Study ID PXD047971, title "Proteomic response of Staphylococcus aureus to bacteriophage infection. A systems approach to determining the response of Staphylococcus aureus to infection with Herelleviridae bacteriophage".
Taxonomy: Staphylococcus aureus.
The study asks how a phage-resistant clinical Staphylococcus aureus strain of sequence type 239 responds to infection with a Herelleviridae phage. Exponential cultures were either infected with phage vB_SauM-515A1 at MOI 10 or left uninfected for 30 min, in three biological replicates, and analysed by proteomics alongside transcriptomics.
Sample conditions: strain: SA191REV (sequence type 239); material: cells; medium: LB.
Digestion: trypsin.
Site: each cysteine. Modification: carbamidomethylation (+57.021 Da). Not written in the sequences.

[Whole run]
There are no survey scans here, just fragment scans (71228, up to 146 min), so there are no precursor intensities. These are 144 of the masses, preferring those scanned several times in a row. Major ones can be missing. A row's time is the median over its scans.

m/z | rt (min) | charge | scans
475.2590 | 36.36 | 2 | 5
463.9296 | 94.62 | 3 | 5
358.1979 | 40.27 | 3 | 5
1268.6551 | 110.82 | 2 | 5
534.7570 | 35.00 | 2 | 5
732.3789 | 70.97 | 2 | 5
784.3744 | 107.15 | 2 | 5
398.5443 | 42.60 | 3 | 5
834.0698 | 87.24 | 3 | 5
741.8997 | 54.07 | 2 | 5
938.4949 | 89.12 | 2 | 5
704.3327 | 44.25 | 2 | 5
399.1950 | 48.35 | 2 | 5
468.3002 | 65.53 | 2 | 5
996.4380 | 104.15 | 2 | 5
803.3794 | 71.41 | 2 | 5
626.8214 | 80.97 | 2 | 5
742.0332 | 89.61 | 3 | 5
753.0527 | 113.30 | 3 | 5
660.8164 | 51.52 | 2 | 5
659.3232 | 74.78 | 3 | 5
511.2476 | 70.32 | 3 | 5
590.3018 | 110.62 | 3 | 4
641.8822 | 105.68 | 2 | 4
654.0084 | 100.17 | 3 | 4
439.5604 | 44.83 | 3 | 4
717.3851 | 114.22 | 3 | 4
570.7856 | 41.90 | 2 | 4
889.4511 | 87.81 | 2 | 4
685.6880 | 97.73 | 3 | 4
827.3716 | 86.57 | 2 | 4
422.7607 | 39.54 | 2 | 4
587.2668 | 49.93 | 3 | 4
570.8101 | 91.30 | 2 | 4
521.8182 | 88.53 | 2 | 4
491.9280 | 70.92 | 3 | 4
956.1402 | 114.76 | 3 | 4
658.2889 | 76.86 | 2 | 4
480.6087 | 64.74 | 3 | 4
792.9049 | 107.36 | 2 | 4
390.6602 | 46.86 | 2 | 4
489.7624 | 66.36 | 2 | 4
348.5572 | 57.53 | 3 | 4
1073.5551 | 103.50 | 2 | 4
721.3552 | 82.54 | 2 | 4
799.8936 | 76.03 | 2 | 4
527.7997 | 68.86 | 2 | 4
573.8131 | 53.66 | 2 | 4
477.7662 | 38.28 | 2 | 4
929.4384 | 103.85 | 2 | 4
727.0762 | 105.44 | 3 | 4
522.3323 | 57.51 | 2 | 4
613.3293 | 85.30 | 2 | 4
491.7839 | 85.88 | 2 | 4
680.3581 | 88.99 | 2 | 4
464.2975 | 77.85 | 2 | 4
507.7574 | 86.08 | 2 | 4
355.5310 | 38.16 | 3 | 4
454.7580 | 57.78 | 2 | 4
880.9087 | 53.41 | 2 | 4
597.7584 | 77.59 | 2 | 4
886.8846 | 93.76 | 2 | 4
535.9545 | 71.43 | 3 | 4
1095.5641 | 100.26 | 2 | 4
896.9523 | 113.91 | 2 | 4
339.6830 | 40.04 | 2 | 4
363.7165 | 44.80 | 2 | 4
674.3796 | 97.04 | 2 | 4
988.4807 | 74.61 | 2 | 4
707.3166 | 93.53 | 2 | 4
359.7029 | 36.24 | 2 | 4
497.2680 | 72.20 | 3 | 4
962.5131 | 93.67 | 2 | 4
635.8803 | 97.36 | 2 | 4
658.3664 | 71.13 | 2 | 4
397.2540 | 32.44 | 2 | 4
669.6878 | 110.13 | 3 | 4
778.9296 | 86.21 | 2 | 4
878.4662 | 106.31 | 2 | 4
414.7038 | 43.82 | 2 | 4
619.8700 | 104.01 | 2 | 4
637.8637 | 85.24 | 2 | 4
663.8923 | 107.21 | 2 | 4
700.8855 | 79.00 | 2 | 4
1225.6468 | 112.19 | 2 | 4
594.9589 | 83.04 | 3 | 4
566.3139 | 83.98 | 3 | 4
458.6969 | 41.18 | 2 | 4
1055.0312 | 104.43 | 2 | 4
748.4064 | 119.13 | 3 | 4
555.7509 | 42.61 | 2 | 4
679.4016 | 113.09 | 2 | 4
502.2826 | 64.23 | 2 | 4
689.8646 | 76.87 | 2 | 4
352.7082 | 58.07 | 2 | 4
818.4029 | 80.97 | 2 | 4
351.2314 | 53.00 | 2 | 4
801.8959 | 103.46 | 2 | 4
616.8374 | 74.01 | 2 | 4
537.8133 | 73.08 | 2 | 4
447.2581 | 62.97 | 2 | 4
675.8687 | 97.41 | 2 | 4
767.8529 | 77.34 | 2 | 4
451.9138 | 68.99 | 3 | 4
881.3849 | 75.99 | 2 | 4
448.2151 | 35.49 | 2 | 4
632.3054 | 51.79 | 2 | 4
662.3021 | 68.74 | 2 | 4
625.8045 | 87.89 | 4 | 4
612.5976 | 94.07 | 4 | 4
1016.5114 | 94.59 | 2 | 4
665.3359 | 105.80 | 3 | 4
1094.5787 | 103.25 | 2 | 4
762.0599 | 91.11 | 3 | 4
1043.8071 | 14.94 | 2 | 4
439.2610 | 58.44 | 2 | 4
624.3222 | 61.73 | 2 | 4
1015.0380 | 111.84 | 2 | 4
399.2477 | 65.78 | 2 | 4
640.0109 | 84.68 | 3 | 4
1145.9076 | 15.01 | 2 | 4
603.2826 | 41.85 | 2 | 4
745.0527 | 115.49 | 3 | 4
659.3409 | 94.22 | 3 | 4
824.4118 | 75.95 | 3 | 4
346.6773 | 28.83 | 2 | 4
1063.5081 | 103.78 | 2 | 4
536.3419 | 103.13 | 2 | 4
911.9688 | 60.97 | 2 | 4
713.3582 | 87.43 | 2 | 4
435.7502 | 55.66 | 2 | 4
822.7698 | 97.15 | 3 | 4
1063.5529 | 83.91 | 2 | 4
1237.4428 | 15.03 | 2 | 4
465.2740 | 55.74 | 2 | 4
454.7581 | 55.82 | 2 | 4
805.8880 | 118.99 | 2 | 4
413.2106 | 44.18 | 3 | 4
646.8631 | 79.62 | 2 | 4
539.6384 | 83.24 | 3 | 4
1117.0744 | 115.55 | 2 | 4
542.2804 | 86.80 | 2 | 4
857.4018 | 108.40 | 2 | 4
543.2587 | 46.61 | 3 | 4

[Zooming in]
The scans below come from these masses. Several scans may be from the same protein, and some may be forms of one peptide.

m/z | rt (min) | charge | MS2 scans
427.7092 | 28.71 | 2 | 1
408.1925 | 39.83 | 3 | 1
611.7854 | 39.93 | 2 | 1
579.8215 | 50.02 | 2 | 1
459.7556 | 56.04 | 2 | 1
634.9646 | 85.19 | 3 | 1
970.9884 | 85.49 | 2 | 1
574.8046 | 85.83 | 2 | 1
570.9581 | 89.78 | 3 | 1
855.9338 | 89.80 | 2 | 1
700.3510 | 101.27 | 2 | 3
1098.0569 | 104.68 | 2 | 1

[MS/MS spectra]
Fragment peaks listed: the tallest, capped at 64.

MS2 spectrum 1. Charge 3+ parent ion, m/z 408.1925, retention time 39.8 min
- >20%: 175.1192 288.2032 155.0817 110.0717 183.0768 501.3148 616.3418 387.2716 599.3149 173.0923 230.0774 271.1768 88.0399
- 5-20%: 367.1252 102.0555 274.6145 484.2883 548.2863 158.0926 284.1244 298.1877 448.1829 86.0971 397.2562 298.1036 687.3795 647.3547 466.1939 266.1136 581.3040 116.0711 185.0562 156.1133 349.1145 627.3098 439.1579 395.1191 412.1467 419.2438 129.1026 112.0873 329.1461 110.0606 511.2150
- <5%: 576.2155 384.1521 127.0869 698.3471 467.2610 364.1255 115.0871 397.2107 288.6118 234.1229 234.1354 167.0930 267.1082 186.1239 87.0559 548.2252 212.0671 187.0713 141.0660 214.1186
Potential peptides:
1. HEDGHVEMLR, 99%
Identified fragments: 86.0971 [immonium L/I], 88.0399 [immonium D], 102.0555 [immonium E], 110.0717 [immonium H], 112.0873 [immonium R-NH3], 158.0926 [y1-NH3], 175.1192 [y1], 267.1082 [b2], 271.1768 [y2-NH3], 288.2032 [y2], 288.6118 [b5++], 364.1255 [b3-H2O], 419.2438 [y3], 439.1579 [b4], 548.2252 [a5], 548.2863 [y4], 576.2155 [b5], 647.3547 [y5]
Likely interfering peptide: EADNVLR, 2+, precursor 408.71. Ions: 387.2716 [y3], 501.3148 [y4], 616.3418 [y5], 687.3795 [y6]

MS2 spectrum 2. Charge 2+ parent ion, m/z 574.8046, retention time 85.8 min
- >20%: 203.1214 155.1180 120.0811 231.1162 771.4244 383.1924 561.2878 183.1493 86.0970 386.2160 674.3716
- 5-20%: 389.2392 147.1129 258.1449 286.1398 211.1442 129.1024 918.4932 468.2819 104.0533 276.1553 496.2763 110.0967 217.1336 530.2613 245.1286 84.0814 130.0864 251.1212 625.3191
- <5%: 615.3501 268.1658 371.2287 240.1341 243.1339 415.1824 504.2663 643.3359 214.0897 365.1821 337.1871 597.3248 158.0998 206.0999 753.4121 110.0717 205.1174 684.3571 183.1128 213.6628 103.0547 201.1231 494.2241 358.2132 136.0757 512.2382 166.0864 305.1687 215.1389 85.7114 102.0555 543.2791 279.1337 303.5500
Potential peptides:
1. VMFPIGDIEK, 99%
Identified fragments: 84.0814 [immonium K-NH3], 86.0970 [immonium L/I], 102.0555 [immonium E], 104.0533 [immonium M], 120.0811 [immonium F], 129.1024 [y1-H2O], 130.0864 [y1-NH3], 147.1129 [y1], 183.1493 [int(PI-CO)], 203.1214 [a2], 211.1442 [int(PI)], 215.1389 [int(IE-CO)], 217.1336 [int(FP-CO)], 231.1162 [b2], 243.1339 [int(IE)], 245.1286 [int(FP)], 258.1449 [y2-H2O], 268.1658 [int(PIG)], 276.1553 [y2], 286.1398 [int(IGD)], 358.2132 [int(FPI)], 371.2287 [y3-H2O], 383.1924 [int(PIGD)], 386.2160 [y7++], 389.2392 [y3], 415.1824 [int(GDIE)], 496.2763 [int(PIGDI)], 504.2663 [y4], 543.2791 [y5-H2O], 561.2878 [y5], 625.3191 [int(PIGDIE)], 674.3716 [y6], 753.4121 [y7-H2O], 771.4244 [y7], 918.4932 [y8]

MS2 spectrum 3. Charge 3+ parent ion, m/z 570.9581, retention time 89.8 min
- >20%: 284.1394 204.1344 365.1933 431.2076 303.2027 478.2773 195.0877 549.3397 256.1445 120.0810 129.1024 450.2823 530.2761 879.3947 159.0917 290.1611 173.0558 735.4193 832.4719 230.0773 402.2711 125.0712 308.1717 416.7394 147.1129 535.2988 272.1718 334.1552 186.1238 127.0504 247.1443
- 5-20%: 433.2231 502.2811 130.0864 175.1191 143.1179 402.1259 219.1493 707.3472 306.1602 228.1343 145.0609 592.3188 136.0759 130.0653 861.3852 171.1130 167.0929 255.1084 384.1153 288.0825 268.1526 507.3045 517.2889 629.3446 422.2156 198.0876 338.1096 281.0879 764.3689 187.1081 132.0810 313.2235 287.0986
Potential peptides:
1. HGLGIGGDGDPWFVVGK, 99%
Identified fragments: 120.0810 [immonium F], 129.1024 [y1-H2O], 130.0864 [y1-NH3], 143.1179 [int(GL-CO)], 145.0609 [int(GD-CO)], 147.1129 [y1], 159.0917 [immonium W], 167.0929 [a2], 171.1130 [int(GL)], 173.0558 [int(GD)], 186.1238 [y2-H2O], 187.1081 [y2-NH3], 195.0877 [b2], 204.1344 [y2], 219.1493 [int(FV-CO)], 228.1343 [int(GLG)], 230.0773 [int(GGD)], 247.1443 [int(FV)], 256.1445 [int(PW-CO)], 268.1526 [b6++], 284.1394 [int(PW)], 287.0986 [int(GGDG)], 288.0825 [int(DGD)], 290.1611 [b3-H2O], 303.2027 [y3], 306.1602 [int(WF-CO)], 308.1717 [b3], 334.1552 [int(WF)], 365.1933 [b4], 402.2711 [y4], 416.7394 [y7++], 431.2076 [int(PWF)], 433.2231 [int(WFV)], 450.2823 [a5], 478.2773 [b5], 507.3045 [a6], 517.2889 [b6-H2O], 530.2761 [int(PWFV)], 535.2988 [b6], 549.3397 [y5], 592.3188 [b7], 629.3446 [int(PWFVV)], 707.3472 [b8], 735.4193 [y6], 764.3689 [b9], 832.4719 [y7], 861.3852 [b10-H2O], 879.3947 [b10]

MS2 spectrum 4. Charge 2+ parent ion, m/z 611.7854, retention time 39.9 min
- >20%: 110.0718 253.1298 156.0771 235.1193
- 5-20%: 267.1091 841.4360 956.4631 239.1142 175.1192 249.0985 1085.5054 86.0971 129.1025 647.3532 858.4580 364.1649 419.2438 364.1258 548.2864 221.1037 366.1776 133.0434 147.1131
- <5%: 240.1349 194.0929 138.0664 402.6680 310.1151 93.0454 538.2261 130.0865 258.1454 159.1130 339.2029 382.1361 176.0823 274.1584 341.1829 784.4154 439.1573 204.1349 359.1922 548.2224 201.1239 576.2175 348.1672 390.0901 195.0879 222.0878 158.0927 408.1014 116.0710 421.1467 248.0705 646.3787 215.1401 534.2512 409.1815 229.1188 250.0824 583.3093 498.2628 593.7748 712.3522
The same neutral mass as scan 1, at another charge and at about the same time. The peaks in common include scan 1's b2, b4, b5, y1, y3, y4 and y5.
Potential peptides:
1. HEDGHVEMLR, 99%
Identified fragments: 86.0971 [immonium L/I], 110.0718 [immonium H], 158.0927 [y1-NH3], 175.1192 [y1], 195.0879 [int(GH)], 201.1239 [int(VE-CO)], 229.1188 [int(VE)], 239.1142 [a2], 249.0985 [b2-H2O], 267.1091 [b2], 310.1151 [int(DGH)], 348.1672 [int(HVE-H2O)], 364.1258 [b3-H2O], 366.1776 [int(HVE)], 382.1361 [b3], 402.6680 [b7++], 409.1815 [int(DGHV)], 419.2438 [y3], 421.1467 [b4-H2O], 439.1573 [b4], 534.2512 [y9-H2O++], 548.2224 [a5], 548.2864 [y4], 576.2175 [b5], 647.3532 [y5], 784.4154 [y6], 841.4360 [y7], 956.4631 [y8], 1085.5054 [y9]

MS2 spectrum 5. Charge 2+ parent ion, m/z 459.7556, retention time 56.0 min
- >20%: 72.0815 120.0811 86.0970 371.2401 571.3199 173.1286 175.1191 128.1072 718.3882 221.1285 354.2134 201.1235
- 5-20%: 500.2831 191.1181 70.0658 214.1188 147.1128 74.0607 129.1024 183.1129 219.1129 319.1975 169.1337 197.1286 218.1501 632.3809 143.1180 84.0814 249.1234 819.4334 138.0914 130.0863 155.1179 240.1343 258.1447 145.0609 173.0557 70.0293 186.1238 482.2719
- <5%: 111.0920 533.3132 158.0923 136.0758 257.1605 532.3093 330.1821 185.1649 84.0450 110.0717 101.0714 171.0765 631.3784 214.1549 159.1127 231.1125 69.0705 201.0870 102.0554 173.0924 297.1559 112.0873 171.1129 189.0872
Potential peptides:
1. VTFAEPVR, 99%
Identified fragments: 70.0658 [immonium P], 72.0815 [immonium V], 74.0607 [immonium T], 84.0450 [immonium E-H2O], 102.0554 [immonium E], 112.0873 [immonium R-NH3], 120.0811 [immonium F], 158.0923 [y1-NH3], 169.1337 [int(PV-CO)], 173.0924 [int(AE-CO)], 173.1286 [a2], 175.1191 [y1], 183.1129 [b2-H2O], 191.1181 [int(FA-CO)], 197.1286 [int(PV)], 201.0870 [int(AE)], 201.1235 [b2], 219.1129 [int(FA)], 221.1285 [int(TF-CO)], 231.1125 [int(TF-H2O)], 249.1234 [int(TF)], 257.1605 [y2-NH3], 330.1821 [b3-H2O], 354.2134 [y3-NH3], 371.2401 [y3], 482.2719 [y4-H2O], 500.2831 [y4], 571.3199 [y5], 718.3882 [y6], 819.4334 [y7]

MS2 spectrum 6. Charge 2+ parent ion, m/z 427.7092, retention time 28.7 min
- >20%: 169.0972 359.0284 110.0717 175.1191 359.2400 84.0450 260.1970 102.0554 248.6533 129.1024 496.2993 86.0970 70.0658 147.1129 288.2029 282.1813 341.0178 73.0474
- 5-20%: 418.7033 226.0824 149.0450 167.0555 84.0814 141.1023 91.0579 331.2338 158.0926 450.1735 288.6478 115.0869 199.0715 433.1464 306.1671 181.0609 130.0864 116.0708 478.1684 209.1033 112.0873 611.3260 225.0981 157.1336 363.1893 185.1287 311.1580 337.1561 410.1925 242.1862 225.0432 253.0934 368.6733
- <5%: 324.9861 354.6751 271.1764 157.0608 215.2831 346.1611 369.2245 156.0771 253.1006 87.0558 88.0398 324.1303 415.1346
Potential peptides:
1. ENDHALR, 99%
Identified fragments: 84.0450 [immonium E-H2O], 86.0970 [immonium L/I], 87.0558 [immonium N], 88.0398 [immonium D], 102.0554 [a1], 110.0717 [immonium H], 112.0873 [immonium R-NH3], 158.0926 [y1-NH3], 175.1191 [y1], 226.0824 [b2-H2O], 248.6533 [y4++], 271.1764 [y2-NH3], 288.2029 [y2], 306.1671 [y5++], 324.1303 [int(DHA)], 354.6751 [y6-NH3++], 359.2400 [y3], 363.1893 [y6++], 418.7033 [precursor-H2O++], 478.1684 [b4-H2O], 496.2993 [y4], 611.3260 [y5]

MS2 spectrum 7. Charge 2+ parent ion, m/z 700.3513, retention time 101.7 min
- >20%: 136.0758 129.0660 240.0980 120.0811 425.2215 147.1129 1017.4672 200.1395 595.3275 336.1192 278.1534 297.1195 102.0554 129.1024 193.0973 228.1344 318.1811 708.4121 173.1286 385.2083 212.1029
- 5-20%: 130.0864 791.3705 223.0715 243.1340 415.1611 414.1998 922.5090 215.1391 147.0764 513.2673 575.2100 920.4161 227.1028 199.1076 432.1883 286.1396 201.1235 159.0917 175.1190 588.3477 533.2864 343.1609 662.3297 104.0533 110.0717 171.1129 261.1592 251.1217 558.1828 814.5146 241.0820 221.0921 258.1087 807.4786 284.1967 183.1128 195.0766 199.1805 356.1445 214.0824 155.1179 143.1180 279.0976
Potential peptides:
1. EQGYDVIGIFMK, 99%
Identified fragments: 102.0554 [a1], 104.0533 [immonium M], 120.0811 [immonium F], 129.1024 [y1-H2O], 130.0864 [y1-NH3], 136.0758 [immonium Y], 143.1180 [int(IG-CO)], 147.1129 [y1], 171.1129 [int(IG)], 193.0973 [int(GY-CO)], 221.0921 [int(GY)], 240.0980 [b2-H2O], 241.0820 [b2-NH3], 258.1087 [b2], 261.1592 [int(IF)], 278.1534 [y2], 279.0976 [int(YD)], 284.1967 [int(IGI)], 297.1195 [b3-H2O], 318.1811 [int(GIF)], 336.1192 [int(GYD)], 385.2083 [int(DVIG)], 425.2215 [y3], 575.2100 [b5-H2O], 595.3275 [y5], 708.4121 [y6], 807.4786 [y7], 922.5090 [y8]
Likely interfering peptide: NIDAVINIEVPEEELMNR, 3+, precursor 700.02. Ions: 175.1190 [y1], 228.1344 [b2], 343.1609 [b3], 414.1998 [b4], 513.2673 [b5], 533.2864 [y4], 662.3297 [y5], 791.3705 [y6], 920.4161 [y7], 1017.4672 [y8]

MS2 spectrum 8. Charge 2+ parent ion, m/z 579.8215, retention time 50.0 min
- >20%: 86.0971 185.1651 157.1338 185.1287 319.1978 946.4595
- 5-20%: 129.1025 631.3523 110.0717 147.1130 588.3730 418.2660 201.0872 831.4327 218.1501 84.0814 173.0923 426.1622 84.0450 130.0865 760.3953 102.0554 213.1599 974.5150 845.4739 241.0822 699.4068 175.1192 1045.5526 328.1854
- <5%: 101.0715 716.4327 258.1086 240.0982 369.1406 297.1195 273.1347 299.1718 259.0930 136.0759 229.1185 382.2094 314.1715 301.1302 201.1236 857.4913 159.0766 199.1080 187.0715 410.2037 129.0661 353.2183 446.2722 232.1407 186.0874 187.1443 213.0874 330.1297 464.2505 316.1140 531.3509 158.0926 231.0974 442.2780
Potential peptides:
1. IAEEQGLVTAK, 99%
Identified fragments: 84.0450 [immonium E-H2O], 84.0814 [immonium K-NH3], 86.0971 [immonium L/I], 101.0715 [immonium Q], 102.0554 [immonium E], 129.1025 [y1-H2O], 130.0865 [y1-NH3], 147.1130 [y1], 157.1338 [a2], 158.0926 [int(QG-CO)], 173.0923 [int(TA)], 185.1287 [b2], 185.1651 [int(LV-CO)], 186.0874 [int(QG)], 201.0872 [int(AE)], 201.1236 [y2-NH3], 213.1599 [int(LV)], 218.1501 [y2], 231.0974 [int(EE-CO)], 240.0982 [int(EQ-H2O)], 241.0822 [int(EE-H2O)], 258.1086 [int(EQ)], 259.0930 [int(EE)], 299.1718 [int(QGL)], 314.1715 [b3], 319.1978 [y3], 330.1297 [int(AEE)], 418.2660 [y4], 531.3509 [y5], 588.3730 [y6], 699.4068 [y7-NH3], 716.4327 [y7], 845.4739 [y8], 974.5150 [y9], 1045.5526 [y10]

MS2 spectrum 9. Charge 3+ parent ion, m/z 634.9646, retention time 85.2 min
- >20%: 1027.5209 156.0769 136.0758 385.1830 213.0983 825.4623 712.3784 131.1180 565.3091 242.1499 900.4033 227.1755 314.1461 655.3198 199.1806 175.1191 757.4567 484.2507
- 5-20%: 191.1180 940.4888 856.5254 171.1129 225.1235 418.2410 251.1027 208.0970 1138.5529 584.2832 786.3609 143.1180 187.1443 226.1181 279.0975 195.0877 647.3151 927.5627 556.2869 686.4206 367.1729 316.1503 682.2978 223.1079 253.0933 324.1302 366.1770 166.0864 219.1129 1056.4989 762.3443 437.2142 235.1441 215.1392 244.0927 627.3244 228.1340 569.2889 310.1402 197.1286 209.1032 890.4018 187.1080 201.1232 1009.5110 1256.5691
Potential peptides:
1. AFLDHAMNLGADYVATGH, 99%
Identified fragments: 136.0758 [immonium Y], 156.0769 [y1], 191.1180 [a2], 195.0877 [y2-H2O], 213.0983 [y2], 219.1129 [b2], 242.1499 [int(LGA)], 244.0927 [int(GAD)], 314.1461 [y3], 324.1302 [int(DHA)], 366.1770 [int(LDH)], 367.1729 [y4-H2O], 385.1830 [y4], 437.2142 [int(LDHA)], 484.2507 [y5], 556.2869 [a5], 584.2832 [b5], 627.3244 [a6], 647.3151 [y6], 655.3198 [b6], 762.3443 [y7], 786.3609 [b7], 890.4018 [y9], 900.4033 [b8], 1256.5691 [b12]

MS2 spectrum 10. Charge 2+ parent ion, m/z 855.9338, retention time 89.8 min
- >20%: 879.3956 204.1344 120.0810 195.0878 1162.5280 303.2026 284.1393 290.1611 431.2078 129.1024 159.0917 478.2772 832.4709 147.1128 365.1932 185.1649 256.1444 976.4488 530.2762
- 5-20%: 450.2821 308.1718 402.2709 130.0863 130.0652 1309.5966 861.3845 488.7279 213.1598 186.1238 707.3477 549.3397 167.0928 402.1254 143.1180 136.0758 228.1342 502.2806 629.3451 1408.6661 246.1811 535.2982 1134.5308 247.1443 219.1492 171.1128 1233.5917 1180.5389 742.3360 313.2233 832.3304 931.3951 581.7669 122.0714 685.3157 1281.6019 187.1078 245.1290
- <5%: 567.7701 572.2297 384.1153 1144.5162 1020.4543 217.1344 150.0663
The same neutral mass as scan 3, at another charge and at about the same time. Recurring here: scan 3's b8, b10, y1, y2, y3, y4, y5 and y7.
Potential peptides:
1. HGLGIGGDGDPWFVVGK, 99%
Identified fragments: 120.0810 [immonium F], 129.1024 [y1-H2O], 130.0863 [y1-NH3], 143.1180 [int(GL-CO)], 147.1128 [y1], 159.0917 [immonium W], 167.0928 [a2], 171.1128 [int(GL)], 186.1238 [y2-H2O], 187.1078 [y2-NH3], 195.0878 [b2], 204.1344 [y2], 219.1492 [int(FV-CO)], 228.1342 [int(GLG)], 247.1443 [int(FV)], 256.1444 [int(PW-CO)], 284.1393 [int(PW)], 290.1611 [b3-H2O], 303.2026 [y3], 308.1718 [b3], 365.1932 [b4], 402.2709 [y4], 431.2078 [int(PWF)], 450.2821 [a5], 478.2772 [b5], 488.7279 [b11++], 530.2762 [int(PWFV)], 535.2982 [b6], 549.3397 [y5], 581.7669 [b12++], 629.3451 [int(PWFVV)], 707.3477 [b8], 832.4709 [y7], 861.3845 [b10-H2O], 879.3956 [b10], 976.4488 [b11], 1134.5308 [a12], 1144.5162 [b12-H2O], 1162.5280 [b12], 1233.5917 [y12], 1281.6019 [a13], 1309.5966 [b13], 1408.6661 [b14]

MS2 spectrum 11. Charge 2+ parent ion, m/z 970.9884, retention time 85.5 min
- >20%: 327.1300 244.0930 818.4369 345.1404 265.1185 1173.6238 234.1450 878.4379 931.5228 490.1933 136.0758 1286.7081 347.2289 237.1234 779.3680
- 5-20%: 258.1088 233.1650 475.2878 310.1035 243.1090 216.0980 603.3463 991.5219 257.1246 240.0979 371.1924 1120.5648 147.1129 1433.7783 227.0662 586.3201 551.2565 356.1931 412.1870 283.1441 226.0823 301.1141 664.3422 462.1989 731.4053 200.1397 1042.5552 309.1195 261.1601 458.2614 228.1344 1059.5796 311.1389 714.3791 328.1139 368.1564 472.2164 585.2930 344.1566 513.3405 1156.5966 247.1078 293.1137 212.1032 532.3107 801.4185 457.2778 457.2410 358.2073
Potential peptides:
1. DQTYFLNQLSQQQLSK, 99%
Identified fragments: 136.0758 [immonium Y], 147.1129 [y1], 200.1397 [int(LN-CO)], 216.0980 [a2], 226.0823 [b2-H2O], 227.0662 [b2-NH3], 228.1344 [int(LN)], 233.1650 [int(FL-CO)], 234.1450 [y2], 237.1234 [int(TY-CO)], 243.1090 [int(NQ)], 244.0930 [b2], 247.1078 [int(TY-H2O)], 257.1246 [int(QQ)], 261.1601 [int(FL)], 265.1185 [int(TY)], 283.1441 [int(YF-CO)], 311.1389 [int(YF)], 327.1300 [b3-H2O], 328.1139 [b3-NH3], 344.1566 [int(SQQ)], 345.1404 [b3], 347.2289 [y3], 356.1931 [int(LNQ)], 412.1870 [int(TYF)], 457.2410 [int(QLSQ)], 457.2778 [y4-H2O], 458.2614 [y4-NH3], 472.2164 [int(SQQQ)], 475.2878 [y4], 490.1933 [b4-H2O], 586.3201 [y5-NH3], 603.3463 [y5], 714.3791 [y6-NH3], 731.4053 [y6], 801.4185 [y7-NH3], 818.4369 [y7], 931.5228 [y8], 1042.5552 [y9-NH3], 1059.5796 [y9], 1156.5966 [y10-NH3], 1173.6238 [y10], 1286.7081 [y11], 1433.7783 [y12]

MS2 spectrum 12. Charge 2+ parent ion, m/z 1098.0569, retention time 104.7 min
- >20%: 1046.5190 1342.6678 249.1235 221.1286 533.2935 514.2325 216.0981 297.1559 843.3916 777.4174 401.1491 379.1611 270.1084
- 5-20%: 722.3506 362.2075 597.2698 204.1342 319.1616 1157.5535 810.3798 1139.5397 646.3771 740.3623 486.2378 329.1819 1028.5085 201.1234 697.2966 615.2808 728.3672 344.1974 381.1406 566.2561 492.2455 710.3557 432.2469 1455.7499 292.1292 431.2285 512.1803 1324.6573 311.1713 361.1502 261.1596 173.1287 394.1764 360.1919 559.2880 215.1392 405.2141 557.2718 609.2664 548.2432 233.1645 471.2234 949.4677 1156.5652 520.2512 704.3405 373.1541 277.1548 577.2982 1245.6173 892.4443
Potential peptides:
1. TFLSQYLPAQPGDMITLDGK, 99%
Identified fragments: 173.1287 [int(LS-CO)], 201.1234 [int(LS)], 204.1342 [y2], 215.1392 [int(IT)], 216.0981 [int(SQ)], 221.1286 [a2], 233.1645 [int(FL-CO)], 249.1235 [b2], 261.1596 [int(FL)], 270.1084 [int(PGD)], 277.1548 [int(YL)], 292.1292 [int(QY)], 297.1559 [int(PAQ)], 311.1713 [int(LSQ-H2O)], 319.1616 [y3], 329.1819 [int(LSQ)], 344.1974 [b3-H2O], 361.1502 [int(SQY-H2O)], 362.2075 [b3], 379.1611 [int(SQY)], 401.1491 [int(PGDM)], 405.2141 [int(QYL)], 431.2285 [b4-H2O], 432.2469 [y4], 492.2455 [int(LSQY)], 514.2325 [int(PGDMI)], 533.2935 [y5], 559.2880 [b5-H2O], 566.2561 [int(PAQPGD)], 577.2982 [b5], 615.2808 [int(PGDMIT)], 646.3771 [y6], 722.3506 [b6-H2O], 740.3623 [b6], 777.4174 [y7], 892.4443 [y8], 949.4677 [y9], 1028.5085 [y10-H2O], 1046.5190 [y10], 1156.5652 [y11-H2O], 1157.5535 [y11-NH3], 1245.6173 [y12], 1324.6573 [y13-H2O], 1342.6678 [y13], 1455.7499 [y14]

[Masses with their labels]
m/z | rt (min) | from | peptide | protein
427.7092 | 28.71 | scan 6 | ENDHALR | mnmA
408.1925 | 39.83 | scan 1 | HEDGHVEMLR | mnmA
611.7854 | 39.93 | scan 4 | HEDGHVEMLR | mnmA
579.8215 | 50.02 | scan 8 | IAEEQGLVTAK | mnmA
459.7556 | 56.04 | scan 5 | VTFAEPVR | mnmA
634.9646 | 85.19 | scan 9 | AFLDHAMNLGADYVATGH | mnmA
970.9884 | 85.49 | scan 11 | DQTYFLNQLSQQQLSK | mnmA
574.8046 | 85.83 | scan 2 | VMFPIGDIEK | mnmA
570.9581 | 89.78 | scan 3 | HGLGIGGDGDPWFVVGK | mnmA
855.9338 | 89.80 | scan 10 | HGLGIGGDGDPWFVVGK | mnmA
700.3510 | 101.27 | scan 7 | EQGYDVIGIFMK | mnmA
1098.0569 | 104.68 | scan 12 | TFLSQYLPAQPGDMITLDGK | mnmA

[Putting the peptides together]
- Scans 1, 2, 3, 4, 5, 6, 7, 8, 9, 10, 11 and 12: 10 peptides of tRNA-specific 2-thiouridylase MnmA (mnmA, Q931Q6). These scans cover residues 27-38, 110-127, 134-143, 150-175, 181-191, 208-227, 244-260 and 322-336 of its 372 residues.